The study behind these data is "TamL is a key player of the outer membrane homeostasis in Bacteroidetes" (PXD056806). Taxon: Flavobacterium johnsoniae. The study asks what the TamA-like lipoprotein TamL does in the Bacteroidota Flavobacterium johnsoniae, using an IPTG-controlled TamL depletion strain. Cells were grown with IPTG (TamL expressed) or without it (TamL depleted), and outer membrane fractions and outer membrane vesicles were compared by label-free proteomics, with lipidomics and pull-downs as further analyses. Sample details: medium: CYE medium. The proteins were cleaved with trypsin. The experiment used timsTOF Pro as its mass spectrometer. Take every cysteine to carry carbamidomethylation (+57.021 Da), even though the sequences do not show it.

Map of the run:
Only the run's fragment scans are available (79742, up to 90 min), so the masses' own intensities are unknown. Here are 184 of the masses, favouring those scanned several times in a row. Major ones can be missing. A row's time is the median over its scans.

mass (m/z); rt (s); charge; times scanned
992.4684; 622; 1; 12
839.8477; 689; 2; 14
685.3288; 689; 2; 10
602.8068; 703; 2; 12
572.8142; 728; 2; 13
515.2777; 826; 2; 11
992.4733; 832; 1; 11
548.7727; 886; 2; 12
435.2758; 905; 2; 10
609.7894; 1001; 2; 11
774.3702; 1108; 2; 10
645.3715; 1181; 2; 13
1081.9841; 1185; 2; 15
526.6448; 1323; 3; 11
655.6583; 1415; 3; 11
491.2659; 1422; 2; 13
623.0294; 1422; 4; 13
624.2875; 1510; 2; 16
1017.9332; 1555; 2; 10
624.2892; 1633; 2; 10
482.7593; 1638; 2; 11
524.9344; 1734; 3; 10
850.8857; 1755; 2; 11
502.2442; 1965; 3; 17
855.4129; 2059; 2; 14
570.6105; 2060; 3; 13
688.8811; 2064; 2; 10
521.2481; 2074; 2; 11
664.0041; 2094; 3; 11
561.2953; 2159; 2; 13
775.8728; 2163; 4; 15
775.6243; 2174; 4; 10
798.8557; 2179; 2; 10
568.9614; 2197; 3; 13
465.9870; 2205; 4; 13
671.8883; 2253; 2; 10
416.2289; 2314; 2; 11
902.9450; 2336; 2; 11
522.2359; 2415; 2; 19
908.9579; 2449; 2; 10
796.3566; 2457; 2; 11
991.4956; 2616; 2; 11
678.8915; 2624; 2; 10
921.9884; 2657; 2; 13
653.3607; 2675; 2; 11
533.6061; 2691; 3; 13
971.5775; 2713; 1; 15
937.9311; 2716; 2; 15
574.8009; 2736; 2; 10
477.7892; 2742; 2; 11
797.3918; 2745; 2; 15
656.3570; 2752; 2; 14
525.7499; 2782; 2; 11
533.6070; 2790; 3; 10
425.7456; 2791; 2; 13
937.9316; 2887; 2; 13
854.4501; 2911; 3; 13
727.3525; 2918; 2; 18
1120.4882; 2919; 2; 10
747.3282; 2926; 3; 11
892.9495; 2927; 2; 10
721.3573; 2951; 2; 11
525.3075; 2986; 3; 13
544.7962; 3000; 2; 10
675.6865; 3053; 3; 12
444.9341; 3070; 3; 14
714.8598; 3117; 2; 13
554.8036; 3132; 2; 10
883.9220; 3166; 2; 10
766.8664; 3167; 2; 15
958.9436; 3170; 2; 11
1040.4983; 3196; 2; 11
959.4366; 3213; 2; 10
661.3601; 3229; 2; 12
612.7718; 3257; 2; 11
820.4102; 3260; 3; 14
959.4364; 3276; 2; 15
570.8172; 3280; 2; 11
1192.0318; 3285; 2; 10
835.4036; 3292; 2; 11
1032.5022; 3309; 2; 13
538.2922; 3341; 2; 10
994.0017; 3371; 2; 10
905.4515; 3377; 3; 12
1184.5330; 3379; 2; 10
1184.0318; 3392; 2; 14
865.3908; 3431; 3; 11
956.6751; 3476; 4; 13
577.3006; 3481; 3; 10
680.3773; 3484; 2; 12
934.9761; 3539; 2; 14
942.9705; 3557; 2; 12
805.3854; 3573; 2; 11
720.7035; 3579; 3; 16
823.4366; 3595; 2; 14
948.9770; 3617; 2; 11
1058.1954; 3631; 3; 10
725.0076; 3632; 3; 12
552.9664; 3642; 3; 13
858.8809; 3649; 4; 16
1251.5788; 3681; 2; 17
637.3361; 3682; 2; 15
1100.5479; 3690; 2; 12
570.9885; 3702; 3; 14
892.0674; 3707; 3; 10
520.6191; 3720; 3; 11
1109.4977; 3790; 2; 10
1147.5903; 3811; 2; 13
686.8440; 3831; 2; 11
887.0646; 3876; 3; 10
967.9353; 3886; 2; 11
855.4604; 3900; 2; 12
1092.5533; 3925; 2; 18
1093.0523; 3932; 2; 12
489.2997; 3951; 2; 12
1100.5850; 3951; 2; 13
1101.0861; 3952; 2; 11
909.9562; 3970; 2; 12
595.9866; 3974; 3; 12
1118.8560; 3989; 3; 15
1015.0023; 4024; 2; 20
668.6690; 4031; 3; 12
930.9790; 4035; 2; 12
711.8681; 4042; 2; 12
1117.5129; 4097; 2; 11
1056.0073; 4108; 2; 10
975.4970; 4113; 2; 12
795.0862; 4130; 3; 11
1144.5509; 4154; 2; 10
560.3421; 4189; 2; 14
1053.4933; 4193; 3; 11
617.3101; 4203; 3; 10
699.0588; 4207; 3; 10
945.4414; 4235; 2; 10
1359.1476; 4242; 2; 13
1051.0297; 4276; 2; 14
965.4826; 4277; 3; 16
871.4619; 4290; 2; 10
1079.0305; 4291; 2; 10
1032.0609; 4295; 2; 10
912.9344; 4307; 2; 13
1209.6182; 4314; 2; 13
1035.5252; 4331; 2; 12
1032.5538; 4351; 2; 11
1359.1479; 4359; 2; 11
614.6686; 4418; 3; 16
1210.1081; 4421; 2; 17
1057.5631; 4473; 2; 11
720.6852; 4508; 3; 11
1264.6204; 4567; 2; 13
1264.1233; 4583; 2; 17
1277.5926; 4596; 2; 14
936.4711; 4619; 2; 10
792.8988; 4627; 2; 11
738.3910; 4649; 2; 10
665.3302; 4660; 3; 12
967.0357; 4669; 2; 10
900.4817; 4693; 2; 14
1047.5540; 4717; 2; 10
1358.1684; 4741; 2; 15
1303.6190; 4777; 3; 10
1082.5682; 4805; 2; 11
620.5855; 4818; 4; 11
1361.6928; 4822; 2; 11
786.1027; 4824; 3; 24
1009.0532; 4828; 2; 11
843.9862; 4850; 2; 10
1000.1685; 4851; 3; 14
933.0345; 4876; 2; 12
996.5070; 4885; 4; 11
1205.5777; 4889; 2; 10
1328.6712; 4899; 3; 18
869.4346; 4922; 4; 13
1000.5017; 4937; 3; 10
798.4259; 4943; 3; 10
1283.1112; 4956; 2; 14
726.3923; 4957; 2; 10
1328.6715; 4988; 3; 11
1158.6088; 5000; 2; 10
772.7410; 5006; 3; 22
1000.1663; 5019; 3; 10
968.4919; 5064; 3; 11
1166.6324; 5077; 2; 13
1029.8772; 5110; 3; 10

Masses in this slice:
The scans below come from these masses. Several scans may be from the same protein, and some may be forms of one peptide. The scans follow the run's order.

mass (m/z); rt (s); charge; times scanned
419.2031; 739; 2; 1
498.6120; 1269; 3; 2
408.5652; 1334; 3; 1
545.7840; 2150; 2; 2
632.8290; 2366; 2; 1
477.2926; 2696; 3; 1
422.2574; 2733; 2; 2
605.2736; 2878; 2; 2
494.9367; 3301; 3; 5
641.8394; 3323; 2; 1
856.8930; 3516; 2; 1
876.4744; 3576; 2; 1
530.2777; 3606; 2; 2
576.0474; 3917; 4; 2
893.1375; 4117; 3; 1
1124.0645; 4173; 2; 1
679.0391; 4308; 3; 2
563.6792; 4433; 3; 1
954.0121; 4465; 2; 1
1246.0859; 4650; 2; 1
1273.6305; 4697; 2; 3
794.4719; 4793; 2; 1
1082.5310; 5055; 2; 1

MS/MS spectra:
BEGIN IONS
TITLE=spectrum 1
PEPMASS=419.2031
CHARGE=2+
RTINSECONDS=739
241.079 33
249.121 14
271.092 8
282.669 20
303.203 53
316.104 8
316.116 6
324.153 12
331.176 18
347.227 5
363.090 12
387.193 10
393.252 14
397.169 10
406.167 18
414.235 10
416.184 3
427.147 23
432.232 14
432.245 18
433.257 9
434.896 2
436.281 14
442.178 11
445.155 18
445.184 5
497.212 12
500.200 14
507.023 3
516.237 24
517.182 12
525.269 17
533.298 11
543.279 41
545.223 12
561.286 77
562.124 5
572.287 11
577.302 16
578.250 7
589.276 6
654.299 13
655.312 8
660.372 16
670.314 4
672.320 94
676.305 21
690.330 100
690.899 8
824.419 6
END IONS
Fragment matches: 303.203 = y3 +GVK; 432.245 = y4 +E; 561.286 = y5 +E; 690.330 = y6 +E; 414.235 = y4-H2O; 543.279 = y5-H2O; 672.320 = y6-H2O; 249.121 = a2; 316.116 = int. EEG; 445.155 = int. EEEG
Suggested sequence: FEEEGVK
Probability correct: 98%

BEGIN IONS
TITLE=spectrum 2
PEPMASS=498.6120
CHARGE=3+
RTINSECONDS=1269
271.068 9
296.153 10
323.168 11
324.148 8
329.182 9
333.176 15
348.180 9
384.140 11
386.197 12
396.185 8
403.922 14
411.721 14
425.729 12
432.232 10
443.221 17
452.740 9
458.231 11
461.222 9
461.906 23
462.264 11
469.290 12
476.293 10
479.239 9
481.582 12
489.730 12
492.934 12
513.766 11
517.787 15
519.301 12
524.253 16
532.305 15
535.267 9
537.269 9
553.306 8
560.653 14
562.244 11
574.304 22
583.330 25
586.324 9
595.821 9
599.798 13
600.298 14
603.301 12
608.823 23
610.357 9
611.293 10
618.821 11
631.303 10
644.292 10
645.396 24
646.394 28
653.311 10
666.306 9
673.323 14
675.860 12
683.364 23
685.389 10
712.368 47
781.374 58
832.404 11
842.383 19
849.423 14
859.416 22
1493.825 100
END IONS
Fragment matches: 532.305 = y5; 645.396 = y6 +L; 469.290 = b4; 583.330 = b5 +N; 712.368 = b6 +E; 849.423 = b7 +H; 574.304 = b10++ +LAN; 348.180 = b6-NH3++; 832.404 = b7-NH3; 608.823 = b11-H2O++; 492.934 = parent-NH3+++; 1493.825 = parent
Suggested sequence: NRVVNEHLANSLK
Probability correct: 99%

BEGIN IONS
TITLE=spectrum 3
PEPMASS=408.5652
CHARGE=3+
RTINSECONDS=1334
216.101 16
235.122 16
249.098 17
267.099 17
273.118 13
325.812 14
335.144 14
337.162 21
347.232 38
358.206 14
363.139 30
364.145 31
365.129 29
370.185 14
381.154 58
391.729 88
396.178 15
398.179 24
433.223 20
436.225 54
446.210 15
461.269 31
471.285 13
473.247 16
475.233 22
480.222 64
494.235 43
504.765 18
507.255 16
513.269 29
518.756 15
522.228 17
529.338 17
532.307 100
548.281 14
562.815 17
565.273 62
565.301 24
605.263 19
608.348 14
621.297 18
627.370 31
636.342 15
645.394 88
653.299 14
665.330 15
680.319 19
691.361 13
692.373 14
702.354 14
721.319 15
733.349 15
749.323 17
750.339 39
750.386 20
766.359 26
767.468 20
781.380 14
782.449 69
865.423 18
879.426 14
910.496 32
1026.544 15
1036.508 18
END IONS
Fragment matches: 347.232 = y3 +SLK; 461.269 = y4 +N; 532.307 = y5 +A; 645.394 = y6 +L; 782.449 = y7 +H; 391.729 = y7++; 513.269 = y9++ +NE; 562.815 = y10++ +V; 692.373 = b6; 627.370 = y6-H2O; 504.765 = y9-NH3++; 273.118 = int. ANS; 363.139 = int. NEH-H2O; 381.154 = int. NEH; 480.222 = int. VNEH; 494.235 = int. NEHL
Suggested sequence: VVNEHLANSLK
Probability correct: 99%

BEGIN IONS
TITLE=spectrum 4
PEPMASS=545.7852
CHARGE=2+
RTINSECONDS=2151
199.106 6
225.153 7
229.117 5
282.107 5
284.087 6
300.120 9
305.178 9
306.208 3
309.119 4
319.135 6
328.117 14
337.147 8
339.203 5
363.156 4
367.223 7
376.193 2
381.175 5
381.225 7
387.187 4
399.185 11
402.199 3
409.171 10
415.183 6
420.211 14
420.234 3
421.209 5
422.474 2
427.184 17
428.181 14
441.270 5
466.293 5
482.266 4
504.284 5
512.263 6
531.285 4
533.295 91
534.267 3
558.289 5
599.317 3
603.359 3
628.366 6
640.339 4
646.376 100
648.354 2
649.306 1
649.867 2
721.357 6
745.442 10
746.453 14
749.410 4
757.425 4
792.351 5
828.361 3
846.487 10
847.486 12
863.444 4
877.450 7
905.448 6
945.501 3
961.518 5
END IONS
Fragment matches: 305.178 = y3 +SAK; 420.211 = y4 +D; 533.295 = y5 +L; 646.376 = y6 +L; 745.442 = y7 +V; 846.487 = y8 +T; 961.518 = y9 +D; 402.199 = y4-H2O; 628.366 = y6-H2O; 328.117 = b3-H2O; 427.184 = b4-H2O; 229.117 = int. LD; 387.187 = int. LDSA; 441.270 = int. VLLD
Suggested sequence: EDTVLLDSAK
Probability correct: 99%

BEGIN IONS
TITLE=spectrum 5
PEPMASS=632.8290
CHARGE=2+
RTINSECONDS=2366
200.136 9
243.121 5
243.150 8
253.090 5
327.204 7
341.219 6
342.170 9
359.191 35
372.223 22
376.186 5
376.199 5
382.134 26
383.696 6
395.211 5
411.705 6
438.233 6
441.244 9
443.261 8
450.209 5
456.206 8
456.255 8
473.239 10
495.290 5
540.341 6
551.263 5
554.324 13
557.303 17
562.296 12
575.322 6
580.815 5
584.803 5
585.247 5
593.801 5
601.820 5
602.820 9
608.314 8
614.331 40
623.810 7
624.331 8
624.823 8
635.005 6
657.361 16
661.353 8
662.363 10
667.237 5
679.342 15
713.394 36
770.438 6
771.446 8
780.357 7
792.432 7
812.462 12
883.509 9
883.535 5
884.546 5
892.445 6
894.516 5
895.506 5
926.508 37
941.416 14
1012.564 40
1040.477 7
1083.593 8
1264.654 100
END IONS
Fragment matches: 359.191 = y3 +PDK; 473.239 = y4 +N; 657.361 = y6 +AI; 770.438 = y7 +I; 883.535 = y8 +I; 1012.564 = y9 +E; 575.322 = y10++ +H; 253.090 = b2 +DH; 382.134 = b3 +E; 608.314 = b5 +II; 679.342 = b6 +A; 792.432 = b7 +I; 342.170 = y3-NH3; 456.206 = y4-NH3; 551.263 = b10-NH3++; 1264.654 = parent; 884.546 = y8 iso1
Suggested sequence: DHEIIAINPDK
Probability correct: 99%

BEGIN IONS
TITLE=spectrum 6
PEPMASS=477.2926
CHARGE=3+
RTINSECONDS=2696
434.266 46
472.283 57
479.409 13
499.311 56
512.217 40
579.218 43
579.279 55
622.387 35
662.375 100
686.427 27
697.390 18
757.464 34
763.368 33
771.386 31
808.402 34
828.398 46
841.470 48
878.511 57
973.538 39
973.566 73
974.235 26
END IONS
Fragment matches: 434.266 = y4; 662.375 = y6 +DI; 973.566 = y9 +PTI
Suggested sequence: KISKPTIDISSLK
Probability correct: 90%

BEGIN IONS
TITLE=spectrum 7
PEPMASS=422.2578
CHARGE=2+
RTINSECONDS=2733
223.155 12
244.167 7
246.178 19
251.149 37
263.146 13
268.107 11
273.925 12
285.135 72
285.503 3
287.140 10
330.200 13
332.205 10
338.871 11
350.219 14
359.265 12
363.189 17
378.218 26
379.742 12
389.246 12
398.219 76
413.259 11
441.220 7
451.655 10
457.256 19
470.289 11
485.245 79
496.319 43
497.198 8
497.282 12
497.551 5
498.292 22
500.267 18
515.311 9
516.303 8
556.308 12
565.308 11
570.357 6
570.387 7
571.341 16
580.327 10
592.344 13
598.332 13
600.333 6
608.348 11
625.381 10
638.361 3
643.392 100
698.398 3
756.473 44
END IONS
Fragment matches: 246.178 = y2 +VK; 359.265 = y3 +L; 496.319 = y4 +H; 643.392 = y5 +F; 756.473 = y6 +L; 485.245 = b4; 598.332 = b5 +L; 580.327 = b5-H2O; 457.256 = a4; 413.259 = parent-H2O++; 350.219 = int. HLV; 398.219 = int. LFH; 497.282 = int. FHLV
Suggested sequence: SLFHLVK
Probability correct: 98%

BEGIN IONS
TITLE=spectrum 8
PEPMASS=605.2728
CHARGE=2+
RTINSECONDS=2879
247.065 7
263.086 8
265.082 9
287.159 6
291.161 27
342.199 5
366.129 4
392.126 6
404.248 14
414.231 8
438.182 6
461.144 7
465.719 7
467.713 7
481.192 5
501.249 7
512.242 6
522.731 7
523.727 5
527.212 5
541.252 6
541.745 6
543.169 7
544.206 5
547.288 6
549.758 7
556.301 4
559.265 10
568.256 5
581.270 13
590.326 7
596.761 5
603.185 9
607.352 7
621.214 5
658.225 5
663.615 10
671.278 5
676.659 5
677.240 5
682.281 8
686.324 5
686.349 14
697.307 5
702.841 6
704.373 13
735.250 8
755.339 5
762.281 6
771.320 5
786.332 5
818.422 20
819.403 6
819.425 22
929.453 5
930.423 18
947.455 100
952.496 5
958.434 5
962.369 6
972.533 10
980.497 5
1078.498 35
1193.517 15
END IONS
Fragment matches: 291.161 = y3 +GSK; 404.248 = y4 +L; 590.326 = y5 +W; 704.373 = y6 +N; 818.422 = y7 +N; 947.455 = y8 +E; 1078.498 = y9 +M; 263.086 = b2 +MM; 392.126 = b3 +E; 287.159 = y5-NH3++; 686.349 = y6-H2O; 929.453 = y8-H2O; 930.423 = y8-NH3; 465.719 = y8-NH3++; 603.185 = b5-NH3; 596.761 = parent-NH3++
Suggested sequence: MMENNWLGSK
Probability correct: 99%

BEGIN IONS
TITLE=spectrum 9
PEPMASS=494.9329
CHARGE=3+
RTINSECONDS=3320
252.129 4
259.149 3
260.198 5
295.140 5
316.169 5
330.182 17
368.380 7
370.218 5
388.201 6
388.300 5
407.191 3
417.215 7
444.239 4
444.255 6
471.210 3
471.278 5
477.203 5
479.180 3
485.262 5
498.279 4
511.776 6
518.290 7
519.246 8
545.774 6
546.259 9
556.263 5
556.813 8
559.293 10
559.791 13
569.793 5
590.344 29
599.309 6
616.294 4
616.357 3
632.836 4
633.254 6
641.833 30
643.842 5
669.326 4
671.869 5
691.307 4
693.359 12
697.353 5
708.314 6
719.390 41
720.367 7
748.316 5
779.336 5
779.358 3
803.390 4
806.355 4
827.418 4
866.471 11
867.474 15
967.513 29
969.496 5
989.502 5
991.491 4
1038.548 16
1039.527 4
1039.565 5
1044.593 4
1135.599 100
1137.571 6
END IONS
Fragment matches: 260.198 = y2 +IK; 590.344 = y5 +SDK; 719.390 = y6 +E; 866.471 = y7 +F; 967.513 = y8 +T; 1038.548 = y9 +A; 1135.599 = y10 +P; 641.833 = y11++ +F; 559.293 = y10-H2O++; 559.791 = y10-NH3++; 632.836 = y11-H2O++; 330.182 = b3-H2O; 498.279 = b5-H2O; 599.309 = b6-H2O; 417.215 = int. TFPA; 479.180 = int. FESD; 546.259 = int. PATFE
Suggested sequence: VTFPATFESDKIK
Probability correct: 99%

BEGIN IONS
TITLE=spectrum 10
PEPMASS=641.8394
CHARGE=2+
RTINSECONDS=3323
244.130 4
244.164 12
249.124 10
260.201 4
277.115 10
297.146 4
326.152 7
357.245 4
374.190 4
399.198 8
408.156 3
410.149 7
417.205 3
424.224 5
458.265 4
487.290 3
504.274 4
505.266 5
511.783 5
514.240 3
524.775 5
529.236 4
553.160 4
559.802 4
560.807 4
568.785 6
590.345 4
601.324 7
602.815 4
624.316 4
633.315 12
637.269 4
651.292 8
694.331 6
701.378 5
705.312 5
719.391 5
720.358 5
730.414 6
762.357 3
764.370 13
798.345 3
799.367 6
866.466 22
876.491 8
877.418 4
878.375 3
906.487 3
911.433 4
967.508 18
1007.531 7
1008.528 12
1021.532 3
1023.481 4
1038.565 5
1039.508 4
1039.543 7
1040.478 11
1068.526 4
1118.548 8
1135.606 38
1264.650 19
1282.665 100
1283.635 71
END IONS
Compared with scan 9, the neutral mass is about 200.11 Da lighter. Recurring here: scan 9's y2, y5, y6, y7, y8, y9 and y10.
Fragment matches: 260.201 = y2 +IK; 590.345 = y5 +SDK; 719.391 = y6 +E; 866.466 = y7 +F; 967.508 = y8 +T; 1038.565 = y9 +A; 1135.606 = y10 +P; 1023.481 = b9; 568.785 = b10++ +I; 701.378 = y6-H2O; 1021.532 = y9-NH3; 399.198 = b4-H2O; 762.357 = b7-H2O; 1118.548 = b10-H2O; 633.315 = parent-NH3++; 1282.665 = parent
Suggested sequence: FPATFESDKIK
Probability correct: 99%

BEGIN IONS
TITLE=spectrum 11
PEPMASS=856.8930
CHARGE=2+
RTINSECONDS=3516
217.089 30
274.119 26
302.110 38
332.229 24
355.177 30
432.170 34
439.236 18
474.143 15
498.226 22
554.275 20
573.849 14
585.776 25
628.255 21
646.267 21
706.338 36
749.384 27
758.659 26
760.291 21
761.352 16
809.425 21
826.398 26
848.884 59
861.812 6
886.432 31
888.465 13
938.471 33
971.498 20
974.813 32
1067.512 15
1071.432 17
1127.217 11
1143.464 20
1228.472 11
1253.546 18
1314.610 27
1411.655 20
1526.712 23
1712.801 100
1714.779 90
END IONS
Fragment matches: 332.229 = y3 +GKK; 938.471 = y7; 1067.512 = y8 +E; 1411.655 = y11 +VNM; 706.338 = y11++; 1526.712 = y12 +D; 302.110 = b2 +WD; 646.267 = b5 +VNM; 628.255 = b5-H2O; 1071.432 = b8-H2O; 274.119 = a2
Suggested sequence: WDVNMEWQYEGKK
Probability correct: 90%

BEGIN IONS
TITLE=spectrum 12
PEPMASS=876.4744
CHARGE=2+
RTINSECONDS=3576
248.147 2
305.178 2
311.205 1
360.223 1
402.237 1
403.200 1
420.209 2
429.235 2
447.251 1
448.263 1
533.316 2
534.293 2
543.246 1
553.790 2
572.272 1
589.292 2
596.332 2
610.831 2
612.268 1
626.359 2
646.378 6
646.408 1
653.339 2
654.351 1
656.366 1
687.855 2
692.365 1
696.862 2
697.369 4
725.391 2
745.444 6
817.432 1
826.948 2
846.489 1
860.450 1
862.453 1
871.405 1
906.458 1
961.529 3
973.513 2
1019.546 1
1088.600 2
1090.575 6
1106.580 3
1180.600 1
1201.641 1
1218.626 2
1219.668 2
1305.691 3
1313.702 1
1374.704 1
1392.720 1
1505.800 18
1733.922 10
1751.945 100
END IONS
Against scan 4, the neutral mass is about 661.38 Da heavier. Shared peaks include scan 4's y3, y4, y6, y7, y8 and y9.
Fragment matches: 305.178 = y3 +SAK; 420.209 = y4 +D; 646.378 = y6 +LL; 745.444 = y7 +V; 846.489 = y8 +T; 961.529 = y9 +D; 1090.575 = y10 +E; 1305.691 = y12 +SK; 653.339 = y12++; 1392.720 = y13 +S; 696.862 = y13++; 1505.800 = y14 +L; 826.948 = y15++ +F; 360.223 = b3 +VFL; 534.293 = b5 +SS; 906.458 = b8 +KED; 1106.580 = b10 +TV; 553.790 = b10++; 1219.668 = b11 +L; 1374.704 = y13-H2O; 687.855 = y13-H2O++; 1201.641 = b11-H2O; 1751.945 = parent; 429.235 = int. DTVL
Suggested sequence: VFLSSKEDTVLLDSAK
Probability correct: 99%

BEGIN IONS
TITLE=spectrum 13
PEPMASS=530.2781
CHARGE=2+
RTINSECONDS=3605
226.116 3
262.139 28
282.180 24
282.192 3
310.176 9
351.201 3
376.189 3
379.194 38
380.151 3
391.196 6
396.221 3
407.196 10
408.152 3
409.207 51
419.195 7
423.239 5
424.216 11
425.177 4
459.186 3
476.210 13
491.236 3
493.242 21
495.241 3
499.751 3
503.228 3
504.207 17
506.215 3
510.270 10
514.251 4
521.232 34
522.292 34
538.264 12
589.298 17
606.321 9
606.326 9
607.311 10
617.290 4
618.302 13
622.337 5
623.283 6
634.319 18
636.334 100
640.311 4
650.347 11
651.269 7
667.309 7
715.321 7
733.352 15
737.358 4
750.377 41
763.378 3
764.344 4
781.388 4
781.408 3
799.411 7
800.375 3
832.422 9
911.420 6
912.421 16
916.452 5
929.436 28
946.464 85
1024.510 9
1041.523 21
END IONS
Fragment matches: 262.139 = y2 +DK; 522.292 = y4 +FI; 946.464 = y7 +YNF; 391.196 = b3 +LYN; 538.264 = b4 +F; 929.436 = y7-NH3; 781.388 = b6-NH3; 510.270 = a4; 376.189 = int. FID
Suggested sequence: LYNFFIDK
Probability correct: 85%

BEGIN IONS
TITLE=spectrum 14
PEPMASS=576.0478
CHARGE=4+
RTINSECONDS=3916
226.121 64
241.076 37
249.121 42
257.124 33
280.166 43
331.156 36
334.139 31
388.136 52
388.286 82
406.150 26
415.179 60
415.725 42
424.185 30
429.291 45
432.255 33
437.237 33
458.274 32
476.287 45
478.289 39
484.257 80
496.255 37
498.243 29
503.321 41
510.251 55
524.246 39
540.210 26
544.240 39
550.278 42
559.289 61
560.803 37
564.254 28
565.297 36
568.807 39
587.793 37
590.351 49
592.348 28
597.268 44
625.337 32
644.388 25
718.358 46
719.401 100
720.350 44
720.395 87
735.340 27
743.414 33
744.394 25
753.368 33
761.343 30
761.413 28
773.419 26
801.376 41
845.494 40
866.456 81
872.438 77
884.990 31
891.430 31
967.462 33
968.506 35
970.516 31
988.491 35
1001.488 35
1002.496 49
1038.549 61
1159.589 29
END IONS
Relative to scan 9, the neutral mass is about 818.39 Da heavier. Shared peaks include scan 9's y5, y6, y7 and y9.
Fragment matches: 388.286 = y3 +KIK; 503.321 = y4 +D; 590.351 = y5 +S; 719.401 = y6 +E; 866.456 = y7 +F; 484.257 = y8++ +T; 1038.549 = y9 +A; 510.251 = b9++; 718.358 = b13++; 559.289 = y10-H2O++; 801.376 = b7-H2O; 1001.488 = b9-H2O; 1002.496 = b9-NH3; 891.430 = b16-NH3++; 249.121 = a2; 388.136 = int. EEE; 415.179 = int. EEGV; 476.287 = int. KVTF
Suggested sequence: FEEEGVKVTFPATFESDKIK
Probability correct: 90%

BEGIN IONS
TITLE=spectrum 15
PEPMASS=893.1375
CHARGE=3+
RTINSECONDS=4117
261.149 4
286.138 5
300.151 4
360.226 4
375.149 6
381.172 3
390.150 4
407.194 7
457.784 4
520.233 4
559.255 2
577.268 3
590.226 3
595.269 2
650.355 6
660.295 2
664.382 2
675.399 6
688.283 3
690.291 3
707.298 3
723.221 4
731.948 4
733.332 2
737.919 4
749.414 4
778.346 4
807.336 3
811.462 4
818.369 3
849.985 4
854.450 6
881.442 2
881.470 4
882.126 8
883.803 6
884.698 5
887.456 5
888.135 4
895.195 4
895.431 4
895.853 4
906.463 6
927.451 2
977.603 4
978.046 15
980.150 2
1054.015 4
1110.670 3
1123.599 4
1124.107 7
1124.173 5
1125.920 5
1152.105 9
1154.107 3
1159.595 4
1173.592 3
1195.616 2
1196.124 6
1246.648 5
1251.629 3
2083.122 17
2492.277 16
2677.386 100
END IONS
Fragment matches: 360.226 = y3 +VNK; 457.784 = y8++; 675.399 = y12++; 731.948 = y13++ +L; 2083.122 = y19; 1123.599 = y20++ +Y; 1152.105 = y21++ +G; 1195.616 = y22++ +S; 595.269 = b6; 1159.595 = b22++; 577.268 = b6-H2O; 887.456 = parent-NH3+++; 2677.386 = parent; 1124.107 = y20++ iso1; 1196.124 = y22++ iso1
Suggested sequence: VSTSGYEAFDTGLLQHGKDVIVVNK
Probability correct: 90%

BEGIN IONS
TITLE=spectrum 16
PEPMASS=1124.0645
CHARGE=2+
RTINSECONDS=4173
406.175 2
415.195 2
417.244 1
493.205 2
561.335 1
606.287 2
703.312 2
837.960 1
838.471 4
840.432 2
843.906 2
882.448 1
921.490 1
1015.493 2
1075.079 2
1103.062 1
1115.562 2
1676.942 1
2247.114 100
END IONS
Fragment matches: 561.335 = y5; 921.490 = y16++; 406.175 = b4; 493.205 = b5 +S; 606.287 = b6 +I; 843.906 = b15++; 1015.493 = b18++ +PFV; 703.312 = b7-H2O; 1115.562 = parent-NH3++; 2247.114 = parent
Suggested sequence: NAGYSIDEELKTTYTPFVAK
Probability correct: 90%

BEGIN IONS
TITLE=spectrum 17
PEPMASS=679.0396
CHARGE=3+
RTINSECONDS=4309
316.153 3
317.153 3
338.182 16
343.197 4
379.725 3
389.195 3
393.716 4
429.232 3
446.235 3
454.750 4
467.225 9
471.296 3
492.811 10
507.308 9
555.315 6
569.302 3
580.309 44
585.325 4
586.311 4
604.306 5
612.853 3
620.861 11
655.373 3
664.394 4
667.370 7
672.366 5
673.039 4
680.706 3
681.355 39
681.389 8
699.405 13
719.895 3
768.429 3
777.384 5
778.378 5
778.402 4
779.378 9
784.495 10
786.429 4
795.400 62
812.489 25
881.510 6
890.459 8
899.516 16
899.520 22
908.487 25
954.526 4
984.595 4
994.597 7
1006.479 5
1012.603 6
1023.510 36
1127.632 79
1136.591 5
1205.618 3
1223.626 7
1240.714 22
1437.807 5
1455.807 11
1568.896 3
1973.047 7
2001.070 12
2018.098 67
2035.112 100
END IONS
Fragment matches: 338.182 = y2 +YR; 467.225 = y3 +E; 580.309 = y4 +L; 681.355 = y5 +T; 795.400 = y6 +N; 908.487 = y7 +L; 454.750 = y7++; 1023.510 = y8 +D; 1136.591 = y9 +L; 1223.626 = y10 +S; 343.197 = b3 +KVD; 471.296 = b4 +K; 699.405 = b6 +DI; 812.489 = b7 +L; 899.520 = b8 +S; 1012.603 = b9 +L; 1127.632 = b10 +D; 1240.714 = b11 +L; 620.861 = b11++; 1455.807 = b13 +NT; 1568.896 = b14 +L; 777.384 = y6-H2O; 778.378 = y6-NH3; 389.195 = y6-H2O++; 446.235 = y7-NH3++; 1006.479 = y8-NH3; 1205.618 = y10-H2O; 681.389 = b6-H2O; 881.510 = b8-H2O; 994.597 = b9-H2O; 555.315 = b10-H2O++; 1437.807 = b13-H2O; 719.895 = b13-NH3++; 784.495 = a7; 673.039 = parent-H2O+++; 2035.112 = parent; 316.153 = int. SLD; 429.232 = int. DILS
Suggested sequence: KVDKDILSLDLNTLEYR
Probability correct: 99%

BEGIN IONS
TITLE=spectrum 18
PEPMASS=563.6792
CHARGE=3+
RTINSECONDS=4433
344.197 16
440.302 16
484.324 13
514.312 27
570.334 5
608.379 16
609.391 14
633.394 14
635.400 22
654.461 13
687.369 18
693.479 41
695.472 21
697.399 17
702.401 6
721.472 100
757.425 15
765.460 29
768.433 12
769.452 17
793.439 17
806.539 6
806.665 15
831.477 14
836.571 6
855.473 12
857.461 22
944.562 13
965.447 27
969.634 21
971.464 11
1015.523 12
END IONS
Fragment matches: 570.334 = y6; 855.473 = y9 +VAD; 440.302 = b4; 608.379 = b6 +PA; 721.472 = b7 +I; 693.479 = a7
Suggested sequence: RLGIPAIIVADGPAGLR
Probability correct: 90%

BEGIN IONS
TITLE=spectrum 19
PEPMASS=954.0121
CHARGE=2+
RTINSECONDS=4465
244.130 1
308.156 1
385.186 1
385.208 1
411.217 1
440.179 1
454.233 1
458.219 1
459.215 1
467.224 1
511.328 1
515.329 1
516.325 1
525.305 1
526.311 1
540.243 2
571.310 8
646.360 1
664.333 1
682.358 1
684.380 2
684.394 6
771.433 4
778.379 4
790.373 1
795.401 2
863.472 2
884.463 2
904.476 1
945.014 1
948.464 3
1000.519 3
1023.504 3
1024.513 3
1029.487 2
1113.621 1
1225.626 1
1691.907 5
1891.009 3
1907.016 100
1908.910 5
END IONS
Against scan 17, the neutral mass is about 128.09 Da lighter. Shared peaks include that scan's y3, y6 and y8. Shifted by that mass: that scan's b6 to 571.310 (b5 here), b7 to 684.394 (b6 here), b8 to 771.433 (b7 here).
Fragment matches: 467.224 = y3 +EYR; 795.401 = y6 +NTL; 1023.504 = y8 +DL; 904.476 = y15++; 458.219 = b4; 571.310 = b5 +I; 684.394 = b6 +L; 771.433 = b7 +S; 664.333 = y5-NH3; 778.379 = y6-NH3; 945.014 = parent-H2O++; 1907.016 = parent; 1024.513 = y8 iso1
Suggested sequence: VDKDILSLDLNTLEYR
Probability correct: 99%

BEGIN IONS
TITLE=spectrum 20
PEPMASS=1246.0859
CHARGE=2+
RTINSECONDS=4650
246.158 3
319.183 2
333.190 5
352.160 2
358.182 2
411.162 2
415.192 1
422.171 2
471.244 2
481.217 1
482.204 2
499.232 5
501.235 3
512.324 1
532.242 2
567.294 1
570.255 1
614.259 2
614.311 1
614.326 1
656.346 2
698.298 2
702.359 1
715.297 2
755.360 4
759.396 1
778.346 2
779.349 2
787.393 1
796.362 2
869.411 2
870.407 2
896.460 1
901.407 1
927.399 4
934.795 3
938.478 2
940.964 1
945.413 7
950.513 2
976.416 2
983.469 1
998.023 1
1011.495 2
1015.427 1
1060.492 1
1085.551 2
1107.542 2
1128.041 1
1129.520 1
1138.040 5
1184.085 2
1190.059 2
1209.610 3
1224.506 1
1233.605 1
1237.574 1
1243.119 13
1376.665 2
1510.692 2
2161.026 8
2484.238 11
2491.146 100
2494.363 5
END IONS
Fragment matches: 246.158 = y2 +AR; 333.190 = y3 +S; 755.360 = y7; 869.411 = y8 +N; 1209.610 = y11 +NLI; 2161.026 = y19; 1138.040 = y20++ +N; 614.259 = b5; 715.297 = b6 +T; 945.413 = b8 +VM; 1129.520 = y20-NH3++; 796.362 = b7-H2O; 927.399 = b8-H2O; 1015.427 = b9-NH3; 1237.574 = parent-NH3++; 2491.146 = parent; 870.407 = y8 iso1
Suggested sequence: ESNPWTVMSSYNLINGTYTSAR
Probability correct: 90%

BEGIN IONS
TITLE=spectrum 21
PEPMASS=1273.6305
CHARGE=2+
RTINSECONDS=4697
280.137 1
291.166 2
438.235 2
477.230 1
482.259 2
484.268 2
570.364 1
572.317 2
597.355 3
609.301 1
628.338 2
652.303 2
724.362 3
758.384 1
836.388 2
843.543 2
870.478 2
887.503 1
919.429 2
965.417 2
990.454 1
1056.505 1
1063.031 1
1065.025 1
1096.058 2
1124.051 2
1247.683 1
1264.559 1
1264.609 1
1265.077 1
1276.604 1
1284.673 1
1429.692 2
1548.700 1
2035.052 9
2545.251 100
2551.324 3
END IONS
Fragment matches: 291.166 = y3 +SGK; 438.235 = y4 +F; 1548.700 = y16; 484.268 = b5; 597.355 = b6 +L; 870.478 = b8 +SW; 1264.609 = parent-H2O++
Suggested sequence: ADAILLSWQPGQEGGNSVADVFSGK
Probability correct: 90%

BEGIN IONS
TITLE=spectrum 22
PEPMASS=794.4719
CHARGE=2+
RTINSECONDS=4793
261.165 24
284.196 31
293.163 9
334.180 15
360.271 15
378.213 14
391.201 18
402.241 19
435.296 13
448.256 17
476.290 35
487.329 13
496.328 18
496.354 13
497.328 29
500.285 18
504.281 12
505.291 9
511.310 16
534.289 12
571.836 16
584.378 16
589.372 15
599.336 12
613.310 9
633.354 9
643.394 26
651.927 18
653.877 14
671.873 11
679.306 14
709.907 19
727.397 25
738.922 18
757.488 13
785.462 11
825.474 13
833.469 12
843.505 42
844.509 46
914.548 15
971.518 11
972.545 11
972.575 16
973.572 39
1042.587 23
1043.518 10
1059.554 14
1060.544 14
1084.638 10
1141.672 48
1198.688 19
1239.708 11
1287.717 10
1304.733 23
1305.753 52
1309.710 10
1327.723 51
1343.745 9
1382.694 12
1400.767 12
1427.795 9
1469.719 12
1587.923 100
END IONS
Fragment matches: 496.328 = y4; 643.394 = y5 +F; 843.505 = y7 +SL; 1084.638 = y9 +IQ; 1141.672 = y10 +G; 1304.733 = y11 +Y; 284.196 = b3 +IGI; 504.281 = b5 +YG; 671.873 = b12++; 1287.717 = y11-NH3; 785.462 = parent-H2O++; 1587.923 = parent; 844.509 = y7 iso1
Suggested sequence: IGIYGIQSLFHLVK
Probability correct: 99%

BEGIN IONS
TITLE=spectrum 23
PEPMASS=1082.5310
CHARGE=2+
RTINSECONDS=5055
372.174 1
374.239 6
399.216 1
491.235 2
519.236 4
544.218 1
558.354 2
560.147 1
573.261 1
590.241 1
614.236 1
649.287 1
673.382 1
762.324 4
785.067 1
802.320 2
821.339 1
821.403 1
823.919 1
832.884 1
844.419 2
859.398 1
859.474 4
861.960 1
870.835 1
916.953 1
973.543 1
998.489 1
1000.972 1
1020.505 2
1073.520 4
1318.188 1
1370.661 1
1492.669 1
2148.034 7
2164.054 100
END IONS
Fragment matches: 374.239 = y4; 558.354 = y6 +AI; 673.382 = y7 +D; 859.474 = y8 +W; 519.236 = b5; 762.324 = b7 +EN; 802.320 = b8-NH3; 1073.520 = parent-H2O++; 2164.054 = parent
Suggested sequence: AGFGWENGPFEIWDAIGVAK
Probability correct: 90%

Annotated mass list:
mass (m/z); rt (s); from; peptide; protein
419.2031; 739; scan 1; FEEEGVK; Cytochrome C oxidase Cbb3 (A5FGU4)
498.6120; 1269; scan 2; NRVVNEHLANSLK; 3-hydroxyacyl-CoA dehydrogenase, NAD-binding (A5FAL7)
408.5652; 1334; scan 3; VVNEHLANSLK; 3-hydroxyacyl-CoA dehydrogenase, NAD-binding (A5FAL7)
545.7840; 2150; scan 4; EDTVLLDSAK; Uncharacterized protein (A0A1M5W4S8)
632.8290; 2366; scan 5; DHEIIAINPDK; Uncharacterized protein (A0A1M5W4S8)
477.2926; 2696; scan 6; KISKPTIDISSLK; Uncharacterized protein (A0A1M5W4S8)
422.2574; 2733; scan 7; SLFHLVK; 3-hydroxyacyl-CoA dehydrogenase, NAD-binding (A5FAL7)
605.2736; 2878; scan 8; MMENNWLGSK; 3-hydroxyacyl-CoA dehydrogenase, NAD-binding (A5FAL7)
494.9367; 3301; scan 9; VTFPATFESDKIK; Cytochrome C oxidase Cbb3 (A5FGU4)
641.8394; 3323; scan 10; FPATFESDKIK; Cytochrome C oxidase Cbb3 (A5FGU4)
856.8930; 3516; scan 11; WDVNMEWQYEGKK; Cytochrome C oxidase Cbb3 (A5FGU4)
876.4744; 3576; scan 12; VFLSSKEDTVLLDSAK; Uncharacterized protein (A0A1M5W4S8)
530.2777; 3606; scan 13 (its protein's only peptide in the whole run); LYNFFIDK; bioA (rests on one peptide)
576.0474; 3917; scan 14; FEEEGVKVTFPATFESDKIK; Cytochrome C oxidase Cbb3 (A5FGU4)
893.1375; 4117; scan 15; VSTSGYEAFDTGLLQHGKDVIVVNK; 3-hydroxyacyl-CoA dehydrogenase, NAD-binding (A5FAL7)
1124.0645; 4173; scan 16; NAGYSIDEELKTTYTPFVAK; Candidate beta-glucosidase Glycoside hydrolase family 3 (A5FEF5)
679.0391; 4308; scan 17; KVDKDILSLDLNTLEYR; 3-hydroxyacyl-CoA dehydrogenase, NAD-binding (A5FAL7)
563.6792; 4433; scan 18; RLGIPAIIVADGPAGLR; Candidate beta-glucosidase Glycoside hydrolase family 3 (A5FEF5)
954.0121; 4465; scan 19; VDKDILSLDLNTLEYR; 3-hydroxyacyl-CoA dehydrogenase, NAD-binding (A5FAL7)
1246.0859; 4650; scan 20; ESNPWTVMSSYNLINGTYTSAR; Candidate beta-glucosidase Glycoside hydrolase family 3 (A5FEF5)
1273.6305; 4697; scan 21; ADAILLSWQPGQEGGNSVADVFSGK; Candidate beta-glucosidase Glycoside hydrolase family 3 (A5FEF5)
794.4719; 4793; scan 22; IGIYGIQSLFHLVK; 3-hydroxyacyl-CoA dehydrogenase, NAD-binding (A5FAL7)
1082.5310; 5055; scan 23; AGFGWENGPFEIWDAIGVAK; 3-hydroxyacyl-CoA dehydrogenase, NAD-binding (A5FAL7)

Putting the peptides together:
- Scans 1, 9, 10, 11 and 14: 5 peptides of Cytochrome C oxidase Cbb3 (Fjoh_2540, A5FGU4). These scans cover residues 70-89 and 127-139 of its 149 residues.
- Scans 2, 3, 7, 8, 15, 17, 19, 22 and 23: 9 peptides of 3-hydroxyacyl-CoA dehydrogenase, NAD-binding (Fjoh_4753, A5FAL7). These scans cover residues 59-71, 213-226, 291-300, 308-324, 392-411 and 656-680 of its 796 residues.
- Scans 4, 5, 6 and 12: 4 peptides of Uncharacterized protein (SAMN05444388_12331, A0A1M5W4S8). These scans cover residues 18-33, 55-65 and 72-84 of its 92 residues.
- Scans 16, 18, 20 and 21: 4 peptides of Candidate beta-glucosidase Glycoside hydrolase family 3 (Fjoh_3392, A5FEF5). These scans cover residues 117-133, 269-290, 461-480 and 584-608 of its 814 residues.